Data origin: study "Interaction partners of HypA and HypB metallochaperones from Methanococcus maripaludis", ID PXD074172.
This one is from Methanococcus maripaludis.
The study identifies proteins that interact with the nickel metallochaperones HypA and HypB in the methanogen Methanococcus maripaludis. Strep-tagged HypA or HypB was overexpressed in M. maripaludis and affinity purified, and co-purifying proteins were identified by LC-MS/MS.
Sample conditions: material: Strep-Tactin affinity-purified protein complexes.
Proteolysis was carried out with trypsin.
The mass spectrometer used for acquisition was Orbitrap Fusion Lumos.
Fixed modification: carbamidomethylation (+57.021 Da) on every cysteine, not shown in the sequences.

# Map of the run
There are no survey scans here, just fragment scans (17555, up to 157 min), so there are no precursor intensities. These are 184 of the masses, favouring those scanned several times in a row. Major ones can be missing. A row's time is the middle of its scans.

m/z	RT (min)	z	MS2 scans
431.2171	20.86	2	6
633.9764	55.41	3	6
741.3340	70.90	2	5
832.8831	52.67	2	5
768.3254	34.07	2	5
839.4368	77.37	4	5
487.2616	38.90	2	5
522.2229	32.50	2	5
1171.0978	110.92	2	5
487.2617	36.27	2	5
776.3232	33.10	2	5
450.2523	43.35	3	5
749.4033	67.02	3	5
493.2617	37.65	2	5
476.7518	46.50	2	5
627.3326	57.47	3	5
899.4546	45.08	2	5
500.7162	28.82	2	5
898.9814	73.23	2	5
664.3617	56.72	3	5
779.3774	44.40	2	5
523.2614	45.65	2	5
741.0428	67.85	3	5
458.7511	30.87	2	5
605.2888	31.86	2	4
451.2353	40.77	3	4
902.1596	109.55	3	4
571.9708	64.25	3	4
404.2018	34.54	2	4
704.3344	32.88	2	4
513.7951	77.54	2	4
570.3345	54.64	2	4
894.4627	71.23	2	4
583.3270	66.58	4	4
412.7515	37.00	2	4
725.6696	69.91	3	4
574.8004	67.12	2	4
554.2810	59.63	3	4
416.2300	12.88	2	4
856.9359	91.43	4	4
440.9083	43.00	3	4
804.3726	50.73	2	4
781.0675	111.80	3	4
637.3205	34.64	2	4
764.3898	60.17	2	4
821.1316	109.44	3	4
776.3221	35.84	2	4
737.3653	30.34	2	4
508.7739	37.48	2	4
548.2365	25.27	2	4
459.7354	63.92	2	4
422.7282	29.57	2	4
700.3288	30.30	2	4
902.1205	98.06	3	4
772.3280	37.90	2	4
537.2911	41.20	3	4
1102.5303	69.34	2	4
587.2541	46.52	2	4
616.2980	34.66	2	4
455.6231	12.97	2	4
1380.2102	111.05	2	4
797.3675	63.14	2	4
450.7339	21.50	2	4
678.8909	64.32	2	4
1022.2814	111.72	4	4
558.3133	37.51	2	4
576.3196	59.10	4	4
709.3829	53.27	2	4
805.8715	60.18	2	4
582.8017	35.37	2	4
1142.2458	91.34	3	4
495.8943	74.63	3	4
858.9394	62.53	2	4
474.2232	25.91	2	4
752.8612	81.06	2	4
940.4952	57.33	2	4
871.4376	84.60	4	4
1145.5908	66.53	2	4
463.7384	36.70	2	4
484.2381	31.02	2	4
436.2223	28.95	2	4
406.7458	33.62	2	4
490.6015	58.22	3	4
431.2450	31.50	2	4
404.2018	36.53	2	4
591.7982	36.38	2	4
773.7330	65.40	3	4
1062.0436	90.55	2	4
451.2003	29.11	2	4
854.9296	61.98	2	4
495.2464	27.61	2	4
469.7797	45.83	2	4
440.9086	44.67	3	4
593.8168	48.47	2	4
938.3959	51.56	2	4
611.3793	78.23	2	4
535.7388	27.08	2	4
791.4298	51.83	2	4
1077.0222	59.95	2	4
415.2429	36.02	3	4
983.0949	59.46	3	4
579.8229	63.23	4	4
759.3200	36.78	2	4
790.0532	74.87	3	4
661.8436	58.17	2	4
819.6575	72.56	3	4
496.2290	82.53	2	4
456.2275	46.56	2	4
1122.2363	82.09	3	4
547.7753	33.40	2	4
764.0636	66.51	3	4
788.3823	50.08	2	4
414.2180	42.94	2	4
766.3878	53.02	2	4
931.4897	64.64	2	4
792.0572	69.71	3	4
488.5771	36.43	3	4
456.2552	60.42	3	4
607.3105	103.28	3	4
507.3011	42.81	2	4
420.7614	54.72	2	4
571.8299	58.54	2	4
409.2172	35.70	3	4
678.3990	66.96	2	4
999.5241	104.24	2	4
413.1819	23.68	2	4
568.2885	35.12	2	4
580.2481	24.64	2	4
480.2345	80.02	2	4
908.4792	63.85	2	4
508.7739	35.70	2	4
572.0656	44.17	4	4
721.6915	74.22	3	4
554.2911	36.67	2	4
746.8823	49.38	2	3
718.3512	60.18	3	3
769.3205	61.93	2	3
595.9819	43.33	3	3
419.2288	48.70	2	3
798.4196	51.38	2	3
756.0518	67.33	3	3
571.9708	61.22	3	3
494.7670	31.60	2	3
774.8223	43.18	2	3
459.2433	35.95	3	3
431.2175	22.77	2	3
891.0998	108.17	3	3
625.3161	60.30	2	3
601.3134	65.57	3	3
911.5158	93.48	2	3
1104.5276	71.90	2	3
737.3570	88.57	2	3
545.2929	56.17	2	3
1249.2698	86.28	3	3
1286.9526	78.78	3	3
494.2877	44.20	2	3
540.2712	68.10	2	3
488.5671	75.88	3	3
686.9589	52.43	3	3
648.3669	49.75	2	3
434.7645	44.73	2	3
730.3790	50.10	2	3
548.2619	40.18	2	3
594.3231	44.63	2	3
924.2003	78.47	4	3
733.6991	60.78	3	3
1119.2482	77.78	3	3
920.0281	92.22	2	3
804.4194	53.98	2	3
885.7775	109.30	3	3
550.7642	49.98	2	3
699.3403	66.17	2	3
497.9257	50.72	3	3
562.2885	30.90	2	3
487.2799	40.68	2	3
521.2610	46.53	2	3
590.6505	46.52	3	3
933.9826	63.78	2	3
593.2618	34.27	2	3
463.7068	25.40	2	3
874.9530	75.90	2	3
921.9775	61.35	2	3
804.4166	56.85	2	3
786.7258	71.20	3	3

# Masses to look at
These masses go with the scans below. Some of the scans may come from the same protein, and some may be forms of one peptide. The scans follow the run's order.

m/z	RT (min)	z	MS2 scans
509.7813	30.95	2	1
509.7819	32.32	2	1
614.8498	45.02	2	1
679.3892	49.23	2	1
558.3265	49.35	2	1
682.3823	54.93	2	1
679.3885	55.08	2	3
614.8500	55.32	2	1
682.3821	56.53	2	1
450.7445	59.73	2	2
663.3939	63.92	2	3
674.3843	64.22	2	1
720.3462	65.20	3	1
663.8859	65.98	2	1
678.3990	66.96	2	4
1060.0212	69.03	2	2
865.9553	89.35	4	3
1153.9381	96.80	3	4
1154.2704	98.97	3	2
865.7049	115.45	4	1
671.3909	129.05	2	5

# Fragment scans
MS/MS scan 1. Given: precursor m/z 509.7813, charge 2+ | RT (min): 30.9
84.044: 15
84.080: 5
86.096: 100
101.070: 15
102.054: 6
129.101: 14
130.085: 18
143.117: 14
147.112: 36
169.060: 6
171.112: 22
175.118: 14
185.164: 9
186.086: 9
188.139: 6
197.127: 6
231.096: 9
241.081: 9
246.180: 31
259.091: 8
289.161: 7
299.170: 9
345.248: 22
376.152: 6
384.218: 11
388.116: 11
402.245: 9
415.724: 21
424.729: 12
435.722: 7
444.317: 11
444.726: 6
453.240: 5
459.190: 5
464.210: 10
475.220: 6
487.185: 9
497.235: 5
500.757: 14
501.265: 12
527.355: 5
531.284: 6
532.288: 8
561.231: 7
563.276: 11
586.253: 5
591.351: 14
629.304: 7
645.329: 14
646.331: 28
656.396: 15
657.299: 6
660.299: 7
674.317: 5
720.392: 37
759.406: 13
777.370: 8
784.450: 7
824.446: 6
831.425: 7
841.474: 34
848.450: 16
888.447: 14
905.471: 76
Matched peaks: y1 +K (147.112); y2 +V (246.180); y3 +V (345.248); y4 +V (444.317); y5 +M[Oxidation] (591.351); y6 +E (720.392); y7 +Q (848.450); y7++ (424.729); y8 +G (905.471); y8++ (453.240); b2 +LG (171.112); b3 +Q (299.170); b6 +EM[Oxidation]V (674.317); y1-H2O (129.101); y1-NH3 (130.085); y5-CH4SO (527.355); y6-CH4SO (656.396); y7-CH4SO (784.450); y7-NH3 (831.425); y7-H2O++ (415.724); y8-CH4SO (841.474); y8-NH3 (888.447); y8-NH3++ (444.726); a2 (143.117); p-NH3++ (501.265); internal-GQ (186.086); internal-EM[Oxidation]V (376.152); internal-EM[Oxidation]VV (475.220); Imm-E-H2O (84.044); Imm-K-NH3 (84.080); Imm-L/I (86.096); Imm-Q (101.070); Imm-E (102.054)
Ranked matches:
* LGQEM[Oxidation]VVVK, probability 0.99
From: S-layer protein (slp, Q6M088)

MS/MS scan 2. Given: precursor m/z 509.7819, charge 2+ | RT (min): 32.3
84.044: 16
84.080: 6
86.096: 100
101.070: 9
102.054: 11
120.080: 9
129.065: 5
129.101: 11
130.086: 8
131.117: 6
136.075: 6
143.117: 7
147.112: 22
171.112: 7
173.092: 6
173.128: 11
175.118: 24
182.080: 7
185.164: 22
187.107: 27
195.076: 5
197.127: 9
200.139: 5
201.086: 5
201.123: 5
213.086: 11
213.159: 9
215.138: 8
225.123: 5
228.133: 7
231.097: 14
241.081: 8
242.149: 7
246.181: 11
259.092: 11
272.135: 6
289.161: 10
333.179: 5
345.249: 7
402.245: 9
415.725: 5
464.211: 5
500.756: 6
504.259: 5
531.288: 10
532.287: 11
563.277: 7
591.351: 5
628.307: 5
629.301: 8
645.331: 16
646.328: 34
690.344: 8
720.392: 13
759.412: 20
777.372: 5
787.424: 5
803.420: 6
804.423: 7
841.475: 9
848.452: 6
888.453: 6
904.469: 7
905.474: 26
The same precursor as scan 1. Recurring here: scan 1's b2, y1, y2, y3, y5, y6, y7 and y8.
Matched peaks: y1 +K (147.112); y2 +V (246.181); y3 +V (345.249); y5 +M[Oxidation]V (591.351); y6 +E (720.392); y7 +Q (848.452); y8 +G (905.474); b2 +LG (171.112); y1-H2O (129.101); y1-NH3 (130.086); y7-H2O++ (415.725); y8-CH4SO (841.475); y8-NH3 (888.453); a2 (143.117); Imm-E-H2O (84.044); Imm-K-NH3 (84.080); Imm-L/I (86.096); Imm-Q (101.070); Imm-E (102.054)
Ranked matches:
* LGQEM[Oxidation]VVVK, probability 0.99
From: S-layer protein (slp, Q6M088)

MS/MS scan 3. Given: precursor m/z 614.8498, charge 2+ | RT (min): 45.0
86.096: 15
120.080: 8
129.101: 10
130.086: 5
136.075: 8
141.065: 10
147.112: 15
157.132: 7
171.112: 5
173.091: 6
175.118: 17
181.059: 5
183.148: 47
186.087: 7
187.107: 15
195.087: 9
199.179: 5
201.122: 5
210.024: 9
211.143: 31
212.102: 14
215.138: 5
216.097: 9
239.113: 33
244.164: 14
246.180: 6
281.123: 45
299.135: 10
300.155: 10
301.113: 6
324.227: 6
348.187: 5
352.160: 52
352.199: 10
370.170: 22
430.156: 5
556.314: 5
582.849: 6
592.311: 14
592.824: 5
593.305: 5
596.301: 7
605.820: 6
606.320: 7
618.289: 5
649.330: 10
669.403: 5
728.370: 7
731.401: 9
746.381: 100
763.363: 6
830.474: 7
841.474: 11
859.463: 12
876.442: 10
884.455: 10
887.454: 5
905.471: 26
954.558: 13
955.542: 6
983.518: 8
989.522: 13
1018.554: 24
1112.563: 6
Compared with scan 2, the neutral mass is about 210.14 Da heavier. The peaks in common include that scan's y1, y2 and y8.
Matched peaks: y1 +K (147.112); y2 +V (246.180); y8 (905.471); y9 +L (1018.554); b2 +PL (211.143); b3 +L (324.227); b8 (884.455); b9 +V (983.518); y1-H2O (129.101); y1-NH3 (130.086); y8-CH4SO (841.474); y8-H2O (887.454); y9-CH4SO (954.558); a2 (183.148); p-CH4SO++ (582.849); Imm-L/I (86.096)
Ranked matches:
* PLLGQEM[Oxidation]VVVK, probability 0.99
From: S-layer protein (slp, Q6M088)

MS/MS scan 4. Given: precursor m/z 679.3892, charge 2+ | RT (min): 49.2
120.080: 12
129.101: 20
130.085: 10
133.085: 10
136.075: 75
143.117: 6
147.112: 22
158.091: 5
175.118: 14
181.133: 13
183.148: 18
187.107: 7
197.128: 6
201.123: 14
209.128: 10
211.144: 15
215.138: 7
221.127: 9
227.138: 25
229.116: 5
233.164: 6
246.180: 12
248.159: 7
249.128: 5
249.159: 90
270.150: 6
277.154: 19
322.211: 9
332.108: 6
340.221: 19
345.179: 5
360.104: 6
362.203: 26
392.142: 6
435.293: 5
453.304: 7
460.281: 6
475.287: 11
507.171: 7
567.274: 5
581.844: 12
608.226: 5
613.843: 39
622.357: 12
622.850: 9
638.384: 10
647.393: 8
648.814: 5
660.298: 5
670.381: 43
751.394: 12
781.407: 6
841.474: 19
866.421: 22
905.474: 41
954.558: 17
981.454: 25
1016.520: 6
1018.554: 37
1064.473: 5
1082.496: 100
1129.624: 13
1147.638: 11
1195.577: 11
Against scan 3, this peptide measures about 129.08 Da heavier. Shared peaks include scan 3's y1, y2, y8 and y9. Moved by the same mass: that scan's b2 to 340.221 (b3 here), b3 to 453.304 (b4 here).
Matched peaks: y1 +K (147.112); y2 +V (246.180); y8 (905.474); y9 +L (1018.554); y11++ +P[Oxidation]L (622.850); b2 +IP[Oxidation] (227.138); b3 +L (340.221); b4 +L (453.304); b6 +GQ (638.384); y1-H2O (129.101); y1-NH3 (130.085); y8-CH4SO (841.474); y9-CH4SO (954.558); y11-H2O++ (613.843); b2-H2O (209.128); b3-H2O (322.211); b4-H2O (435.293); p-CH4SO++ (647.393); p-H2O++ (670.381)
Ranked matches:
* IP[Oxidation]LLGQEM[Oxidation]VVVK, probability 0.55
From: S-layer protein (slp, Q6M088), if the peptide is right

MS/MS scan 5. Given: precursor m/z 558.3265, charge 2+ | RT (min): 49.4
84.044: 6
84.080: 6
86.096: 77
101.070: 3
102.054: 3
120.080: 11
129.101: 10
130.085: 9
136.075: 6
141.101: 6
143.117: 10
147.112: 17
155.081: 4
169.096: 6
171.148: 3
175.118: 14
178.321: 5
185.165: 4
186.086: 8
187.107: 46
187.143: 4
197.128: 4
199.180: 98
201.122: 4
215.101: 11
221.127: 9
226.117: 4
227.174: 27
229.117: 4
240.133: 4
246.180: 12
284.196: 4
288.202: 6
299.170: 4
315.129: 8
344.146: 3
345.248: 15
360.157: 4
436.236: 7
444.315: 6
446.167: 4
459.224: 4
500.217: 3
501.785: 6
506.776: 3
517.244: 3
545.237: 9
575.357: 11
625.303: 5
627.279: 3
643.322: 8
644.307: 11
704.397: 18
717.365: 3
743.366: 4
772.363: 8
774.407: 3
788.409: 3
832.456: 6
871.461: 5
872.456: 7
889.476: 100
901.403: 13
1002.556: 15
Relative to scan 2, the neutral mass is about 97.09 Da heavier. Shared peaks include that scan's y1, y2 and y3. Moved by the same mass: that scan's y8 to 1002.556 (y9 here).
Matched peaks: y1 +K (147.112); y2 +V (246.180); y3 +V (345.248); y4 +V (444.315); y5 +M (575.357); y6 +E (704.397); y7 +Q (832.456); y8 +G (889.476); y9 +L (1002.556); y9++ (501.785); b2 +LL (227.174); b3 +G (284.196); y1-H2O (129.101); y1-NH3 (130.085); y8-H2O (871.461); y8-NH3 (872.456); y8-H2O++ (436.236); a2 (199.180); internal-GQ (186.086); internal-LGQ (299.170); internal-GQE (315.129); internal-EMV (360.157); internal-GQEM (446.167); internal-EMVV (459.224); Imm-E-H2O (84.044); Imm-K-NH3 (84.080); Imm-L/I (86.096); Imm-Q (101.070); Imm-E (102.054)
Ranked matches:
* LLGQEMVVVK, probability 0.99
From: S-layer protein (slp, Q6M088)

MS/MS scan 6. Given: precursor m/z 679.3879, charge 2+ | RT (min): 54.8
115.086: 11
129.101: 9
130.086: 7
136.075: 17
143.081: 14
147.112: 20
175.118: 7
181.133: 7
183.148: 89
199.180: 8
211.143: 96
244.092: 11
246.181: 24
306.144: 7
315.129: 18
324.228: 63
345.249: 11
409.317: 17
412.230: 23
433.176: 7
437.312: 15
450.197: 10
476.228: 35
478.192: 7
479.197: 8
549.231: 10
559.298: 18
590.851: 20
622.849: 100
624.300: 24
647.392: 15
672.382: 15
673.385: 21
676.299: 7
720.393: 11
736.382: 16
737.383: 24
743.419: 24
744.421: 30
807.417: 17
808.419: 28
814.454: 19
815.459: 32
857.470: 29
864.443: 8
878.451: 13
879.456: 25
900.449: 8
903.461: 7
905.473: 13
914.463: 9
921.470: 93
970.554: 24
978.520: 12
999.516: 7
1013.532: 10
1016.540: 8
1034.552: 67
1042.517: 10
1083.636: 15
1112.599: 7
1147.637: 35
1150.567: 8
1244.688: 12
Relative to scan 5, the neutral mass is about 242.12 Da heavier. Recurring here: that scan's y1, y2 and y3. Moved by the same mass, divided by the ion's charge: scan 5's y9 to 1244.688 (y11 here), y9++ to 622.849 (y11++ here).
Matched peaks: y1 +K (147.112); y2 +V (246.181); y3 +V (345.249); y7 (864.443); y8 +G (921.470); y9 +L (1034.552); y10 +L (1147.637); y11 +P (1244.688); y11++ (622.849); b2 +IP (211.143); b3 +L (324.228); b4 +L (437.312); b8 (914.463); b9 +V (1013.532); b10 +V (1112.599); y1-H2O (129.101); y1-NH3 (130.086); y8-H2O (903.461); y9-H2O (1016.540); a2 (183.148); a4 (409.317); internal-GQE (315.129)
Ranked matches:
* IPLLGQEM[Dioxidation]VVVK, probability 0.90
From: S-layer protein (slp, Q6M088)

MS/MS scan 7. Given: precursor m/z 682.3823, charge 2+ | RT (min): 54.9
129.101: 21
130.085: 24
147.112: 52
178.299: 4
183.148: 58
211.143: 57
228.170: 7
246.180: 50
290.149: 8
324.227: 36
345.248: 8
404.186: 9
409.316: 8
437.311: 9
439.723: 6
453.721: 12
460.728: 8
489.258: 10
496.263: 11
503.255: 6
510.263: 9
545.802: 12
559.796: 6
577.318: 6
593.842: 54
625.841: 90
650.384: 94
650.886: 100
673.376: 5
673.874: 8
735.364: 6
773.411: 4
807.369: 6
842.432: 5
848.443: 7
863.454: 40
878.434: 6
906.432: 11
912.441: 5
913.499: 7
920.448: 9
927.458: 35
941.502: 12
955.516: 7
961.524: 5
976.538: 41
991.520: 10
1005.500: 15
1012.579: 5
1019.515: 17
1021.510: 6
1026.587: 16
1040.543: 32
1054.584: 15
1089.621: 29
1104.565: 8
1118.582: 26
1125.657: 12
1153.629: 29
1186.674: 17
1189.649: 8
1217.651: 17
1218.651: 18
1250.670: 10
Against scan 3, this peptide measures about 135.07 Da heavier. Shared peaks include scan 3's y1 and y2. Moved by the same mass: that scan's b8 to 1019.515 (b9 here), b9 to 1118.582 (b10 here), y8 to 1040.543 (y9 here), y9 to 1153.629 (y10 here).
Matched peaks: y1 +K (147.112); y2 +V (246.180); y3 +V (345.248); y8 (927.458); y9 +L (1040.543); y10 +L (1153.629); y10++ (577.318); y11 +P (1250.670); y11++ (625.841); b2 +IP (211.143); b3 +L (324.227); b4 +L (437.311); b7 +GQE[Cation:Na] (773.411); b8 +M[Oxidation] (920.448); b9 +V (1019.515); b10 +V (1118.582); b11 +V (1217.651); y1-H2O (129.101); y1-NH3 (130.085); y2-H2O (228.170); y8-CH4SO (863.454); y9-CH4SO (976.538); y10-CH4SO (1089.621); y11-CH4SO (1186.674); y11-CH4SO++ (593.842); b9-CH4SO (955.516); b10-CH4SO (1054.584); a2 (183.148); a4 (409.316); a9 (991.520); p-CH4SO++ (650.384); p-H2O++ (673.376); p-NH3++ (673.874); p-CH4SO++ M+1 (650.886); b11 M+1 (1218.651)
Ranked matches:
* IPLLGQEM[Oxidation]VVVK + a sodium ion in place of a proton (+21.982 Da) (site open), probability 0.90
From: S-layer protein (slp, Q6M088)

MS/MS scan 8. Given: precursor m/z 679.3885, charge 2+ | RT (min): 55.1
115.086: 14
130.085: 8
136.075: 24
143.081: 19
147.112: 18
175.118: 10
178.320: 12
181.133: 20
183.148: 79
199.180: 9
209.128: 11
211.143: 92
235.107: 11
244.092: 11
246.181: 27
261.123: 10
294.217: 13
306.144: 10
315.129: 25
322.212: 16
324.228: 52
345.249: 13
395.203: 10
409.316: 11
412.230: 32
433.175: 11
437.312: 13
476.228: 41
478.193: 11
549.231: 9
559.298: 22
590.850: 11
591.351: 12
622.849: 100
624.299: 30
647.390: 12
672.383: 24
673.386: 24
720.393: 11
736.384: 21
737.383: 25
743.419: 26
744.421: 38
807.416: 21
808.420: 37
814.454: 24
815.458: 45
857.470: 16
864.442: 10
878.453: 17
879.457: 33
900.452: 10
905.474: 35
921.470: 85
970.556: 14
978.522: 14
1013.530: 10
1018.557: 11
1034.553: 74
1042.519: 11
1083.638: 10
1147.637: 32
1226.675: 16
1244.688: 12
Same precursor as scan 6 and at about the same time. The peaks in common include scan 6's y2, y3, y7, y8, y9, y10, y11 and y11++.
Matched peaks: y1 +K (147.112); y2 +V (246.181); y3 +V (345.249); y6 +EM[Dioxidation]V (736.384); y7 +Q (864.442); y8 +G (921.470); y9 +L (1034.553); y10 +L (1147.637); y11 +P (1244.688); y11++ (622.849); b2 +IP (211.143); b3 +L (324.228); b4 +L (437.312); b9 (1013.530); y1-NH3 (130.085); y11-H2O (1226.675); a2 (183.148); a4 (409.316); internal-GQE (315.129)
Ranked matches:
* IPLLGQEM[Dioxidation]VVVK, probability 0.85
From: S-layer protein (slp, Q6M088)

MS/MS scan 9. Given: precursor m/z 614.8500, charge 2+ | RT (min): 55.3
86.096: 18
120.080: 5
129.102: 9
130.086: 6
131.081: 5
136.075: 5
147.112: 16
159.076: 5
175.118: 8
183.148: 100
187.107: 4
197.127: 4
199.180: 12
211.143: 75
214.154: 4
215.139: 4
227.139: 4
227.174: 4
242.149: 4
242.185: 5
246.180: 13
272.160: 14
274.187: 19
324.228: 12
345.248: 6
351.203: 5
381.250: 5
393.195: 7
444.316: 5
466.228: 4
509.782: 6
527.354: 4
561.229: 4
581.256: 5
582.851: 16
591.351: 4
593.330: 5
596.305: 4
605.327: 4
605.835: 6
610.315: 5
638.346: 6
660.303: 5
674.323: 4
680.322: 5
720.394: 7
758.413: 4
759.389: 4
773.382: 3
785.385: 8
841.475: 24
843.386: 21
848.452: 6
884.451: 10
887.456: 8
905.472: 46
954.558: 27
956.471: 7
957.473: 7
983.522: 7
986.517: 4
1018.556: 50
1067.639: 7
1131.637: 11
The same precursor as scan 3, but 10 min later. Shared peaks include that scan's b2, b3, b8, b9, y1, y2, y8 and y9.
Matched peaks: y1 +K (147.112); y2 +V (246.180); y3 +V (345.248); y4 +V (444.316); y5 +M[Oxidation] (591.351); y6 +E (720.394); y7 +Q (848.452); y8 +G (905.472); y9 +L (1018.556); y9++ (509.782); y10 +L (1131.637); b2 +PL (211.143); b3 +L (324.228); b4 +G (381.250); b6 +QE (638.346); b7 +M[Oxidation] (785.385); b8 +V (884.451); b9 +V (983.522); y1-H2O (129.102); y1-NH3 (130.086); y5-CH4SO (527.354); y8-CH4SO (841.475); y8-H2O (887.456); y9-CH4SO (954.558); y10-CH4SO (1067.639); a2 (183.148); p-CH4SO++ (582.851); internal-LL-CO (199.180); internal-LL (227.174); Imm-L/I (86.096)
Ranked matches:
* PLLGQEM[Oxidation]VVVK, probability 0.99
From: S-layer protein (slp, Q6M088)

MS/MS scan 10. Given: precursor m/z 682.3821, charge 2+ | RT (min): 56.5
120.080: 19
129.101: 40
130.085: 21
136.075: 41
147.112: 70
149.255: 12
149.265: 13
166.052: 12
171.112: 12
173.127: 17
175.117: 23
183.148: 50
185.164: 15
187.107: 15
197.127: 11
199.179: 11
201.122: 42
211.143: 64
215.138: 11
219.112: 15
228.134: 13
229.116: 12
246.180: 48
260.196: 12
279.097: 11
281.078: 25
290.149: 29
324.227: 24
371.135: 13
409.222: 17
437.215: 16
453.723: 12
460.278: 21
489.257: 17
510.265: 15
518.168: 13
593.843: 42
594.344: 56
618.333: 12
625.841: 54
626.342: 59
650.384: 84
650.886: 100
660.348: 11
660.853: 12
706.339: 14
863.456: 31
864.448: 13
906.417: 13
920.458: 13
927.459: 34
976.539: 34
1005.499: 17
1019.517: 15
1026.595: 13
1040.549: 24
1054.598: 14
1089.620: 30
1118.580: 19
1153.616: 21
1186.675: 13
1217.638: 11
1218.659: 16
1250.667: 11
Same precursor as scan 7, but 2 min later. The peaks in common include that scan's b11, y1, y2, y8, y9, y10, y11 and y11++.
Matched peaks: y1 +K (147.112); y2 +V (246.180); y8 (927.459); y9 +L (1040.549); y10 +L (1153.616); y11 +P (1250.667); y11++ (625.841); b2 +IP (211.143); b3 +L (324.227); b8 (920.458); b9 +V (1019.517); b10 +V (1118.580); b11 +V (1217.638); y1-H2O (129.101); y1-NH3 (130.085); y8-CH4SO (863.456); y9-CH4SO (976.539); y10-CH4SO (1089.620); y11-CH4SO (1186.675); y11-CH4SO++ (593.843); a2 (183.148); p-CH4SO++ (650.384); y11-CH4SO++ M+1 (594.344); y11++ M+1 (626.342); p-CH4SO++ M+1 (650.886)
Ranked matches:
* IPLLGQEM[Oxidation]VVVK and a sodium ion in place of a proton (+21.982 Da), position not fixed by the fragments, probability 0.90
From: S-layer protein (slp, Q6M088)

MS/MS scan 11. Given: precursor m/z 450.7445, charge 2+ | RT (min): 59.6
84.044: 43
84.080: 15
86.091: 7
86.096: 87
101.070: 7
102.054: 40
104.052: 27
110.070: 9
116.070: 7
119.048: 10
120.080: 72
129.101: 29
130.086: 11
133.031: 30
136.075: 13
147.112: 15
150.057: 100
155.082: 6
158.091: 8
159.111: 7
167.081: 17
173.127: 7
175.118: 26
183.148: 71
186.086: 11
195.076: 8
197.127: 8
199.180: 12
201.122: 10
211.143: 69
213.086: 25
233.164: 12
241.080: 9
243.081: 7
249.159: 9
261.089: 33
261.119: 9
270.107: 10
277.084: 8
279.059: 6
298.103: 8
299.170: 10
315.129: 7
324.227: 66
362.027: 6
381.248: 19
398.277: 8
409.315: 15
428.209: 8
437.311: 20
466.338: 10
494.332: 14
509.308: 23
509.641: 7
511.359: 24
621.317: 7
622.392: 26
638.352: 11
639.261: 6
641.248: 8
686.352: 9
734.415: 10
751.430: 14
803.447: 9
Against scan 6, this peptide measures about 457.29 Da lighter. Recurring here: that scan's b2, b3 and b4.
Matched peaks: y1 +M (150.057); b2 +IP (211.143); b3 +L (324.227); b4 +L (437.311); b5 +G (494.332); b6 +Q (622.392); b7 +E (751.430); y2-H2O (261.089); a2 (183.148); a4 (409.315); a5 (466.338); internal-GQ-CO (158.091); internal-GQ (186.086); internal-LGQ (299.170); internal-GQE (315.129); internal-PLLG (381.248); internal-LGQE (428.209); internal-PLLGQ (509.308); internal-PLLGQE (638.352); Imm-E-H2O (84.044); Imm-L/I (86.096); Imm-Q (101.070); Imm-E (102.054); Imm-M (104.052)
Ranked matches:
* IPLLGQEM, probability 0.98
From: S-layer protein (slp, Q6M088)

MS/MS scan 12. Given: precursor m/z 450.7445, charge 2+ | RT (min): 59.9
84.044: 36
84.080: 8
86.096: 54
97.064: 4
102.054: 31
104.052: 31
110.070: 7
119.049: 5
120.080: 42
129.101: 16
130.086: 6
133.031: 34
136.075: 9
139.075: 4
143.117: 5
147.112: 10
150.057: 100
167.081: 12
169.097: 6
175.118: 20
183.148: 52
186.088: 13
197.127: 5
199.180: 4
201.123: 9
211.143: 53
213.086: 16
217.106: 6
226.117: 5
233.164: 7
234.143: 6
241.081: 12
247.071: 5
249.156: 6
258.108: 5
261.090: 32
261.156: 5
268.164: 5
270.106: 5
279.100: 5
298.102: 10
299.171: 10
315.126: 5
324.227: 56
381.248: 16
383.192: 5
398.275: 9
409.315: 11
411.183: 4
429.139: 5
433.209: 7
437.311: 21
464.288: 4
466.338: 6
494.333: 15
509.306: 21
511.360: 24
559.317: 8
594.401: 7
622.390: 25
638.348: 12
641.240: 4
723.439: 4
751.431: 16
The same precursor as scan 11 and at about the same time. Shared peaks include that scan's b2, b3, b4, b5, b6, b7 and y1.
Matched peaks: y1 +M (150.057); y2 +E (279.100); b2 +IP (211.143); b3 +L (324.227); b4 +L (437.311); b5 +G (494.333); b6 +Q (622.390); b7 +E (751.431); y2-H2O (261.090); a2 (183.148); a4 (409.315); a5 (466.338); a7 (723.439); internal-GQ (186.088); internal-QE (258.108); internal-LGQ (299.171); internal-GQE (315.126); internal-PLLG (381.248); internal-PLLGQ (509.306); internal-PLLGQE (638.348); Imm-E-H2O (84.044); Imm-L/I (86.096); Imm-E (102.054); Imm-M (104.052)
Ranked matches:
* IPLLGQEM, probability 0.98
From: S-layer protein (slp, Q6M088)

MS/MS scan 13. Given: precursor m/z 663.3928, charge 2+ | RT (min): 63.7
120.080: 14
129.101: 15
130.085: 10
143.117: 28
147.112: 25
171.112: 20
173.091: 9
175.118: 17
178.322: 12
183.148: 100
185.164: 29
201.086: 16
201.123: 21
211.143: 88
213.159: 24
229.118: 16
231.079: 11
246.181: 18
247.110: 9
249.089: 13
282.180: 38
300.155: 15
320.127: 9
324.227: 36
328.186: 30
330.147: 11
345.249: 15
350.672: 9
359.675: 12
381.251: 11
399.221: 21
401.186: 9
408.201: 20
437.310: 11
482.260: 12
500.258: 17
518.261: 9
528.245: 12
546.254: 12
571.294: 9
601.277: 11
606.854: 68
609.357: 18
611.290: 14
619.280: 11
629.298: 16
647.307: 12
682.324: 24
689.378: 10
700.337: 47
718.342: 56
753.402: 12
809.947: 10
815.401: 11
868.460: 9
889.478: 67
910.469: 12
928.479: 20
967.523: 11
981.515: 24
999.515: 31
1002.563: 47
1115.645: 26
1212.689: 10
Against scan 6, the neutral mass is about 31.99 Da lighter. The peaks in common include that scan's b2, b3, b4, y1, y2 and y3. Shifted by that mass, divided by the ion's charge: scan 6's y8 to 889.478, y9 to 1002.563, y10 to 1115.645, y11 to 1212.689, y11++ to 606.854.
Matched peaks: y1 +K (147.112); y2 +V (246.181); y3 +V (345.249); y8 (889.478); y9 +L (1002.563); y10 +L (1115.645); y11 +P (1212.689); y11++ (606.854); b2 +IP (211.143); b3 +L (324.227); b4 +L (437.310); y1-H2O (129.101); y1-NH3 (130.085); a2 (183.148); internal-PLLG (381.251)
Ranked matches:
* IPLLGQEMVVVK, probability 0.99
From: S-layer protein (slp, Q6M088)

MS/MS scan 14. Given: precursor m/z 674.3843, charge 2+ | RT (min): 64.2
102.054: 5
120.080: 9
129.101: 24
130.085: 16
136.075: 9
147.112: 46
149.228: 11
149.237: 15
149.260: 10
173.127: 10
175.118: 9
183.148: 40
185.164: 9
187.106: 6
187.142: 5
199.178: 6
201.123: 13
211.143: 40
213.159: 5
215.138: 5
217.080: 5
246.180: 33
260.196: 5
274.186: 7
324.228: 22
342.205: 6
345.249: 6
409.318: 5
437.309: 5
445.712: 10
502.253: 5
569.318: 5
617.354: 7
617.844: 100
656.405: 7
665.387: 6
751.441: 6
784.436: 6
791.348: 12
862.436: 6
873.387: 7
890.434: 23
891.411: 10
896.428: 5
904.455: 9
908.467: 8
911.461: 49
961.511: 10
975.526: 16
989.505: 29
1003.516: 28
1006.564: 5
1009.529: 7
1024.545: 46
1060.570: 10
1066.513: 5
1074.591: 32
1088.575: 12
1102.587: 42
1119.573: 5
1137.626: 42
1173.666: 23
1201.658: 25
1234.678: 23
Against scan 10, this peptide measures about 16.00 Da lighter. The peaks in common include scan 10's b2, b3, y1 and y2. Shifted by that mass: that scan's b8 to 904.455, b9 to 1003.516, b10 to 1102.587, b11 to 1201.658, y8 to 911.461.
Matched peaks: y1 +K (147.112); y2 +V (246.180); y3 +V (345.249); y8 (911.461); y9 +L (1024.545); y10 +L (1137.626); y10++ (569.318); y11 +P (1234.678); y11++ (617.844); b2 +IP (211.143); b3 +L (324.228); b4 +L (437.309); b8 (904.455); b9 +V (1003.516); b10 +V (1102.587); b11 +V (1201.658); y1-H2O (129.101); y1-NH3 (130.085); a2 (183.148); a4 (409.318); a9 (975.526); a10 (1074.591); a11 (1173.666); p-H2O++ (665.387)
Ranked matches:
* IPLLGQEMVVVK with a sodium ion in place of a proton (+21.982 Da); the site is not settled, probability 0.90
From: S-layer protein (slp, Q6M088)

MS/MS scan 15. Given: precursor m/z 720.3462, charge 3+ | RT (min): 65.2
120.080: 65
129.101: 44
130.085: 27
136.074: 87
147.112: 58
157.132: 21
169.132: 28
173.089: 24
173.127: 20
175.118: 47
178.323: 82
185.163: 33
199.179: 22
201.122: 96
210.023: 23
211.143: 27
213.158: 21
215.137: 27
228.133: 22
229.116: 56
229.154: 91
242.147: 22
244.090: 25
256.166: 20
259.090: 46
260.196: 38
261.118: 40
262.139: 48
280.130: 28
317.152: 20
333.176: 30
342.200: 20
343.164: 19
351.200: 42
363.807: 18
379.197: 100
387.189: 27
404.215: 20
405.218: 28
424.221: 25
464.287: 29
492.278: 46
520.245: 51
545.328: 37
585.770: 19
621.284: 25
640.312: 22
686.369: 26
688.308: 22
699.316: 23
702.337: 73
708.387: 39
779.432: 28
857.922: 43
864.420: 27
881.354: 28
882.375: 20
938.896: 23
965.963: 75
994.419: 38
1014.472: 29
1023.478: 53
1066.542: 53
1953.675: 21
Matched peaks: y1 +K (147.112); y2 +I (260.196); y5 +EGV (545.328); y6 +Y (708.387); y7 +A (779.432); y10 +GTE (1066.542); y16++ (857.922); y18++ +TD (965.963); y19++ +D (1023.478); b2 +LD (229.116); b8 (881.354); b9 +I (994.419); y1-H2O (129.101); y1-NH3 (130.085); y19-H2O++ (1014.472); a2 (201.122); internal-VGTE (387.189); Imm-Y (136.074)
Ranked matches:
* LDTDDDLAIVGTEAYEGVIK and a sodium ion in place of a proton (+21.982 Da), position not fixed by the fragments, probability 0.90
From: S-layer protein (slp, Q6M088)

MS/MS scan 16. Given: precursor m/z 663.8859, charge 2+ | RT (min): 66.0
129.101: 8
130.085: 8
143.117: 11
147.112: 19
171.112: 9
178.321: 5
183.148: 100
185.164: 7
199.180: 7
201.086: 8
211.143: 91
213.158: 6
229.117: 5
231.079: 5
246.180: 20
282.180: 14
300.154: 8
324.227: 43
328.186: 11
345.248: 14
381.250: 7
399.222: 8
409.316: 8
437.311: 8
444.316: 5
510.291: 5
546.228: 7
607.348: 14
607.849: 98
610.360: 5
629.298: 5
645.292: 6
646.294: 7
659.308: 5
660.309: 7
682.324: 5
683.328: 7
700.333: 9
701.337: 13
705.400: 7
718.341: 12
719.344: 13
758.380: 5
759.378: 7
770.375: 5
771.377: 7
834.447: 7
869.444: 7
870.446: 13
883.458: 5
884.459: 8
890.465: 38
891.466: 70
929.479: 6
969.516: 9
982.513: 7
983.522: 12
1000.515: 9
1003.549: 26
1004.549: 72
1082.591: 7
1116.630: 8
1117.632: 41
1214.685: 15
Relative to scan 13, the neutral mass is about 0.99 Da heavier. The peaks in common include scan 13's b2, b3, b4, y1, y2 and y3. Shifted by that mass, divided by the ion's charge: scan 13's y8 to 890.465, y9 to 1003.549, y10 to 1116.630, y11++ to 607.348.
Matched peaks: y1 +K (147.112); y2 +V (246.180); y3 +V (345.248); y4 +V (444.316); y8 (890.465); y9 +L (1003.549); y10 +L (1116.630); y11++ +P (607.348); b2 +IP (211.143); b3 +L (324.227); b4 +L (437.311); b8 (883.458); y1-H2O (129.101); y1-NH3 (130.085); a2 (183.148); a4 (409.316); internal-LGQ[Deamidated] (300.154); internal-PLLG (381.250); internal-PLLGQ[Deamidated] (510.291)
Ranked matches:
* IPLLGQ[Deamidated]EMVVVK, probability 0.95
From: S-layer protein (slp, Q6M088)

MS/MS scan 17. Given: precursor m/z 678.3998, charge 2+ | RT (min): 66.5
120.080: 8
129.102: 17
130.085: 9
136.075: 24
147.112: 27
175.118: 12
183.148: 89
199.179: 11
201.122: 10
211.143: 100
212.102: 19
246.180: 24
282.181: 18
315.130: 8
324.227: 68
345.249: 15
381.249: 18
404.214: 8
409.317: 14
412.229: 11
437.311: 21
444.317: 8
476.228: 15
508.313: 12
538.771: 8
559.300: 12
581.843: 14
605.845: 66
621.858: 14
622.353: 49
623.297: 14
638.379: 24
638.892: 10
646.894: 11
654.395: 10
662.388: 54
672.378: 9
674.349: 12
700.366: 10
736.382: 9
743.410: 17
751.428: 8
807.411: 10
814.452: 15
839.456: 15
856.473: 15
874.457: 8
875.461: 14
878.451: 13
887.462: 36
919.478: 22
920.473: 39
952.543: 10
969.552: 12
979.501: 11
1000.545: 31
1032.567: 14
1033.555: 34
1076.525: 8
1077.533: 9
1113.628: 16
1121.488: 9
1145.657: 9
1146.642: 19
Relative to scan 10, the neutral mass is about 7.96 Da lighter. Recurring here: scan 10's b2, b3, y1 and y2. Shifted by that mass, divided by the ion's charge: scan 10's y9 to 1032.567, y10 to 1145.657, y11++ to 621.858.
Matched peaks: y1 +K (147.112); y2 +V (246.180); y3 +V (345.249); y4 +V (444.317); y9 (1032.567); y10 +L (1145.657); y11++ +P (621.858); b2 +IP (211.143); b3 +L (324.227); b4 +L (437.311); y1-H2O (129.102); y1-NH3 (130.085); a2 (183.148); a4 (409.317); internal-PLLG (381.249)
Ranked matches:
* IPLLGQE[Methyl]M[Oxidation]VVVK, probability 0.85
From: S-layer protein (slp, Q6M088)

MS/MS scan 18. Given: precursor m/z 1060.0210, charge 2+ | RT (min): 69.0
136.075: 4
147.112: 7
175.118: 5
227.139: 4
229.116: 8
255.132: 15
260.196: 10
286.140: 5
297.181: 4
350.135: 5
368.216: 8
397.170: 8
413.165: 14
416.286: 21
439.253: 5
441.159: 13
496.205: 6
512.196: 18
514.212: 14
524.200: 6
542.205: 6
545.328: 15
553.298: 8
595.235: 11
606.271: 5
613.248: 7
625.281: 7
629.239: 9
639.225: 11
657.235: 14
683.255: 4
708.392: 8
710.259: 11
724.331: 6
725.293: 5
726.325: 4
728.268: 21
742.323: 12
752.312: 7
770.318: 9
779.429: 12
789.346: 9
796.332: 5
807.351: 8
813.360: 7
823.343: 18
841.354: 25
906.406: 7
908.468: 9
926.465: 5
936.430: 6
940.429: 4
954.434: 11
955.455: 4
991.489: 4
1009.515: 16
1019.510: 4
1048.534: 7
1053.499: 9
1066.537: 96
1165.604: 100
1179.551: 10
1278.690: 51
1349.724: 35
Matched peaks: y1 +K (147.112); y2 +I (260.196); y4 +GV (416.286); y5 +E (545.328); y6 +Y (708.392); y7 +A (779.429); y8 +E (908.468); y9 +T (1009.515); y10 +G (1066.537); y11 +V (1165.604); y12 +I (1278.690); y13 +A (1349.724); b2 +LD (229.116); b5 +T[Dehydrated]DD (542.205); b6 +D (657.235); b7 +L (770.318); b8 +A (841.354); b9 +I (954.434); b10 +V (1053.499); y10-H2O (1048.534); b5-H2O (524.200); b6-H2O (639.225); b7-H2O (752.312); b8-H2O (823.343); b9-H2O (936.430); a5 (514.212); a6 (629.239); a7 (742.323); a8 (813.360); internal-EGV (286.140); internal-YEG (350.135); Imm-Y (136.075)
Ranked matches:
* LDT[Dehydrated]DDDLAIVGTEAYEGVIK, probability 0.30
* LDTD[Dehydrated]DDLAIVGTEAYEGVIK, probability 0.25
* LDTDD[Dehydrated]DLAIVGTEAYEGVIK, probability 0.25
Too few site-determining ions to place the modification firmly.
From: S-layer protein (slp, Q6M088), if the peptide is right

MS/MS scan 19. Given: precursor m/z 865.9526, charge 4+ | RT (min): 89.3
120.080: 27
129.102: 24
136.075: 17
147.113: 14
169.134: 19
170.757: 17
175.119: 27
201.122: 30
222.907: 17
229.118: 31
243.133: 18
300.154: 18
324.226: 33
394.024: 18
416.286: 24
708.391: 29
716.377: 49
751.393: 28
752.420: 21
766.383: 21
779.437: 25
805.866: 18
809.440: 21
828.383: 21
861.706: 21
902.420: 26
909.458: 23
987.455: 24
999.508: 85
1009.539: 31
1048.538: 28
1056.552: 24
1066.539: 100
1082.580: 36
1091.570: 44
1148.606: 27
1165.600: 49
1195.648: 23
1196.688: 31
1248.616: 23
Relative to scan 15, the neutral mass is about 1301.76 Da heavier. Shared peaks include that scan's y1, y6, y7 and y10.
Matched peaks: y1 +K (147.113); y4 +GVI (416.286); y6 +YE (708.391); y7 +A (779.437); y9 +TE (1009.539); y10 +G (1066.539); y11 +V (1165.600); b3 +IPL (324.226); b7 (752.420); b19++ (1056.552); b21++ +AI (1148.606); y1-H2O (129.102); y10-H2O (1048.538); p-NH3++++ (861.706); internal-LGQ[Deamidated] (300.154); Imm-Y (136.075)
Ranked matches:
* IPLLGQ[Deamidated]EM[Oxidation]VVVKLDTDDDLAIVGTEAYEGVIK, probability 0.60
* IPLLGQEM[Oxidation]VVVKLDTDDDLAIVGTEAYEGVIK with an M+1 precursor, probability 0.15
The 1 Da shift has two readings: isotope or deamidation.
From: S-layer protein (slp, Q6M088), if the peptide is right

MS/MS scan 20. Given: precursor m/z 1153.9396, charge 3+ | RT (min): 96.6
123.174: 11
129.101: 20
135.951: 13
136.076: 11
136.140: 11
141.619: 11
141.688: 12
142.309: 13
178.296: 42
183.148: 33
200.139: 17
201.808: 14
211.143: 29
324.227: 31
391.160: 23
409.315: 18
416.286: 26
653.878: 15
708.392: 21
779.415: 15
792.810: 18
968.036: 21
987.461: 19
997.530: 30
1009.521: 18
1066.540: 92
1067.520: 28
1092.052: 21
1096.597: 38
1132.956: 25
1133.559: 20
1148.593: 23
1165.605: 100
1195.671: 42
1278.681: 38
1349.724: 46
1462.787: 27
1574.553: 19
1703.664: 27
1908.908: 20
Relative to scan 15, the neutral mass is about 1300.78 Da heavier. Recurring here: scan 15's y6, y7 and y10.
Matched peaks: y4 (416.286); y6 +YE (708.392); y7 +A (779.415); y9 +TE (1009.521); y10 +G (1066.540); y11 +V (1165.605); y12 +I (1278.681); y13 +A (1349.724); y14 +L (1462.787); y18 (1908.908); b2 +IP (211.143); b3 +L (324.227); b9 (997.530); b10 +V (1096.597); b11 +V (1195.671); y1-H2O (129.101); y11-NH3 (1148.593); b12-NH3++ (653.878); a2 (183.148); Imm-Y (136.076)
Ranked matches:
* IPLLGQEM[Oxidation]VVVKLDTDDDLAIVGTEAYEGVIK, probability 0.90
From: S-layer protein (slp, Q6M088)

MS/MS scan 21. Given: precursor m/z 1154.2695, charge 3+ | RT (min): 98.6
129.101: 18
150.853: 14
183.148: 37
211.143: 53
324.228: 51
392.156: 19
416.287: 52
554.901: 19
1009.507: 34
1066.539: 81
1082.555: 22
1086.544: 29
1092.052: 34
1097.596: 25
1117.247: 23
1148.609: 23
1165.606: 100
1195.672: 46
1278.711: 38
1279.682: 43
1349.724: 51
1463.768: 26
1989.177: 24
Relative to scan 20, this peptide measures about 0.99 Da heavier. Shared peaks include scan 20's b2, b3, y4, y9, y10, y11 and y13. Moved by the same mass: that scan's b10 to 1097.596.
Matched peaks: y4 (416.287); y9 (1009.507); y10 +G (1066.539); y11 +V (1165.606); y12 +I (1278.711); y13 +A (1349.724); b2 +IP (211.143); b3 +L (324.228); b10 (1097.596); b20++ (1092.052); b21++ +I (1148.609); y1-H2O (129.101); a2 (183.148)
Ranked matches:
* IPLLGQ[Deamidated]EM[Oxidation]VVVKLDTDDDLAIVGTEAYEGVIK, probability 0.75
From: S-layer protein (slp, Q6M088), if the peptide is right

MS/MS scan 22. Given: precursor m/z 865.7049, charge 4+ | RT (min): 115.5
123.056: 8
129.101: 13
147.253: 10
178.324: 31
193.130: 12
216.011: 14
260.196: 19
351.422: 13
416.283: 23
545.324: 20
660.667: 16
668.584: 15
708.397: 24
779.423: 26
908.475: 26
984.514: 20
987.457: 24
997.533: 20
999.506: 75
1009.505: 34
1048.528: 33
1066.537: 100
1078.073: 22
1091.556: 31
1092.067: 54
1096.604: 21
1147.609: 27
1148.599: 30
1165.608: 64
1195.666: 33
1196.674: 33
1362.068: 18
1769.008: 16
Same neutral mass as scan 20, at another charge, but 19 min later. Shared peaks include that scan's b10, b11, y4, y6, y7, y9, y10 and y11.
Matched peaks: y2 +IK (260.196); y4 +GV (416.283); y5 +E (545.324); y6 +Y (708.397); y7 +A (779.423); y8 +E (908.475); y9 +T (1009.505); y10 +G (1066.537); y11 +V (1165.608); b9 (997.533); b10 +V (1096.604); b11 +V (1195.666); b18++ (999.506); b20++ +LA (1091.556); y1-H2O (129.101); y10-H2O (1048.528); y11-H2O (1147.609); y11-NH3 (1148.599); b2-H2O (193.130); b20++ M+1 (1092.067); b11 M+1 (1196.674)
Ranked matches:
* IPLLGQEM[Oxidation]VVVKLDTDDDLAIVGTEAYEGVIK, probability 0.90
From: S-layer protein (slp, Q6M088)

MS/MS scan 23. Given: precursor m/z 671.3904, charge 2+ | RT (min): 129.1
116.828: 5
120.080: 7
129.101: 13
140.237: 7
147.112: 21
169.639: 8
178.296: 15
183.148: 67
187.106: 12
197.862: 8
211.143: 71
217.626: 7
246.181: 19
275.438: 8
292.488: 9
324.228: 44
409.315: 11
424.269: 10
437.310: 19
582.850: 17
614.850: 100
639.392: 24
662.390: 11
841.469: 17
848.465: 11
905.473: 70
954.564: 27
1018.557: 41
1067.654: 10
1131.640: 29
Relative to scan 17, this peptide measures about 14.02 Da lighter. The peaks in common include that scan's b2, b3, b4, y1 and y2. Shifted by that mass, divided by the ion's charge: that scan's y9 to 1018.557, y10 to 1131.640, y11++ to 614.850.
Matched peaks: y1 +K (147.112); y2 +V (246.181); y8 (905.473); y9 +L (1018.557); y10 +L (1131.640); y11++ +P (614.850); b2 +IP (211.143); b3 +L (324.228); b4 +L (437.310); y1-H2O (129.101); y9-CH4SO (954.564); y11-CH4SO++ (582.850); a2 (183.148); a4 (409.315); p-CH4SO++ (639.392); p-H2O++ (662.390)
Ranked matches:
* IPLLGQEM[Oxidation]VVVK, probability 0.99
From: S-layer protein (slp, Q6M088)

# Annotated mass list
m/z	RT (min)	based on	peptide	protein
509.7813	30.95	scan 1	LGQEM[Oxidation]VVVK	slp
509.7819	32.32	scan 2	LGQEM[Oxidation]VVVK	slp
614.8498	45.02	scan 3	PLLGQEM[Oxidation]VVVK	slp
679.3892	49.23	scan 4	IP[Oxidation]LLGQEM[Oxidation]VVVK (uncertain)	slp, if the peptide is right
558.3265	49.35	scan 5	LLGQEMVVVK	slp
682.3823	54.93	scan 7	IPLLGQEM[Oxidation]VVVK with a sodium ion in place of a proton (+21.982 Da); the site is not settled	slp
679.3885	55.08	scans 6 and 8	IPLLGQEM[Dioxidation]VVVK	slp
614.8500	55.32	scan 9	PLLGQEM[Oxidation]VVVK	slp
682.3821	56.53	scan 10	IPLLGQEM[Oxidation]VVVK + a sodium ion in place of a proton (+21.982 Da) (site open)	slp
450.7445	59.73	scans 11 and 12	IPLLGQEM	slp
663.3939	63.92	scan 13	IPLLGQEMVVVK	slp
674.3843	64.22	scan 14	IPLLGQEMVVVK and a sodium ion in place of a proton (+21.982 Da), position not fixed by the fragments	slp
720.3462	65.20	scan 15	LDTDDDLAIVGTEAYEGVIK with a sodium ion in place of a proton (+21.982 Da) (unlocalised)	slp
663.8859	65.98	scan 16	IPLLGQ[Deamidated]EMVVVK	slp
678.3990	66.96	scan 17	IPLLGQE[Methyl]M[Oxidation]VVVK	slp
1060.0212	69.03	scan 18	LDT[Dehydrated]DDDLAIVGTEAYEGVIK (only a guess)	slp, if the peptide is right
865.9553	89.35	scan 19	IPLLGQ[Deamidated]EM[Oxidation]VVVKLDTDDDLAIVGTEAYEGVIK (uncertain)	slp, if the peptide is right
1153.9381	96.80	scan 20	IPLLGQEM[Oxidation]VVVKLDTDDDLAIVGTEAYEGVIK	slp
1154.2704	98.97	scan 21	IPLLGQ[Deamidated]EM[Oxidation]VVVKLDTDDDLAIVGTEAYEGVIK (uncertain)	slp, if the peptide is right
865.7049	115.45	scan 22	IPLLGQEM[Oxidation]VVVKLDTDDDLAIVGTEAYEGVIK	slp
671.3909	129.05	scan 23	IPLLGQEM[Oxidation]VVVK	slp

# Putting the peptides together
- Scans 1, 2, 3, 5, 6, 7, 8, 9, 10, 11, 12, 13, 14, 15, 16, 17, 20, 22 and 23: 7 peptides of S-layer protein (slp, Q6M088). These scans cover residues 251-282 of its 575 residues. Scans 4, 18, 19 and 21 may belong here too.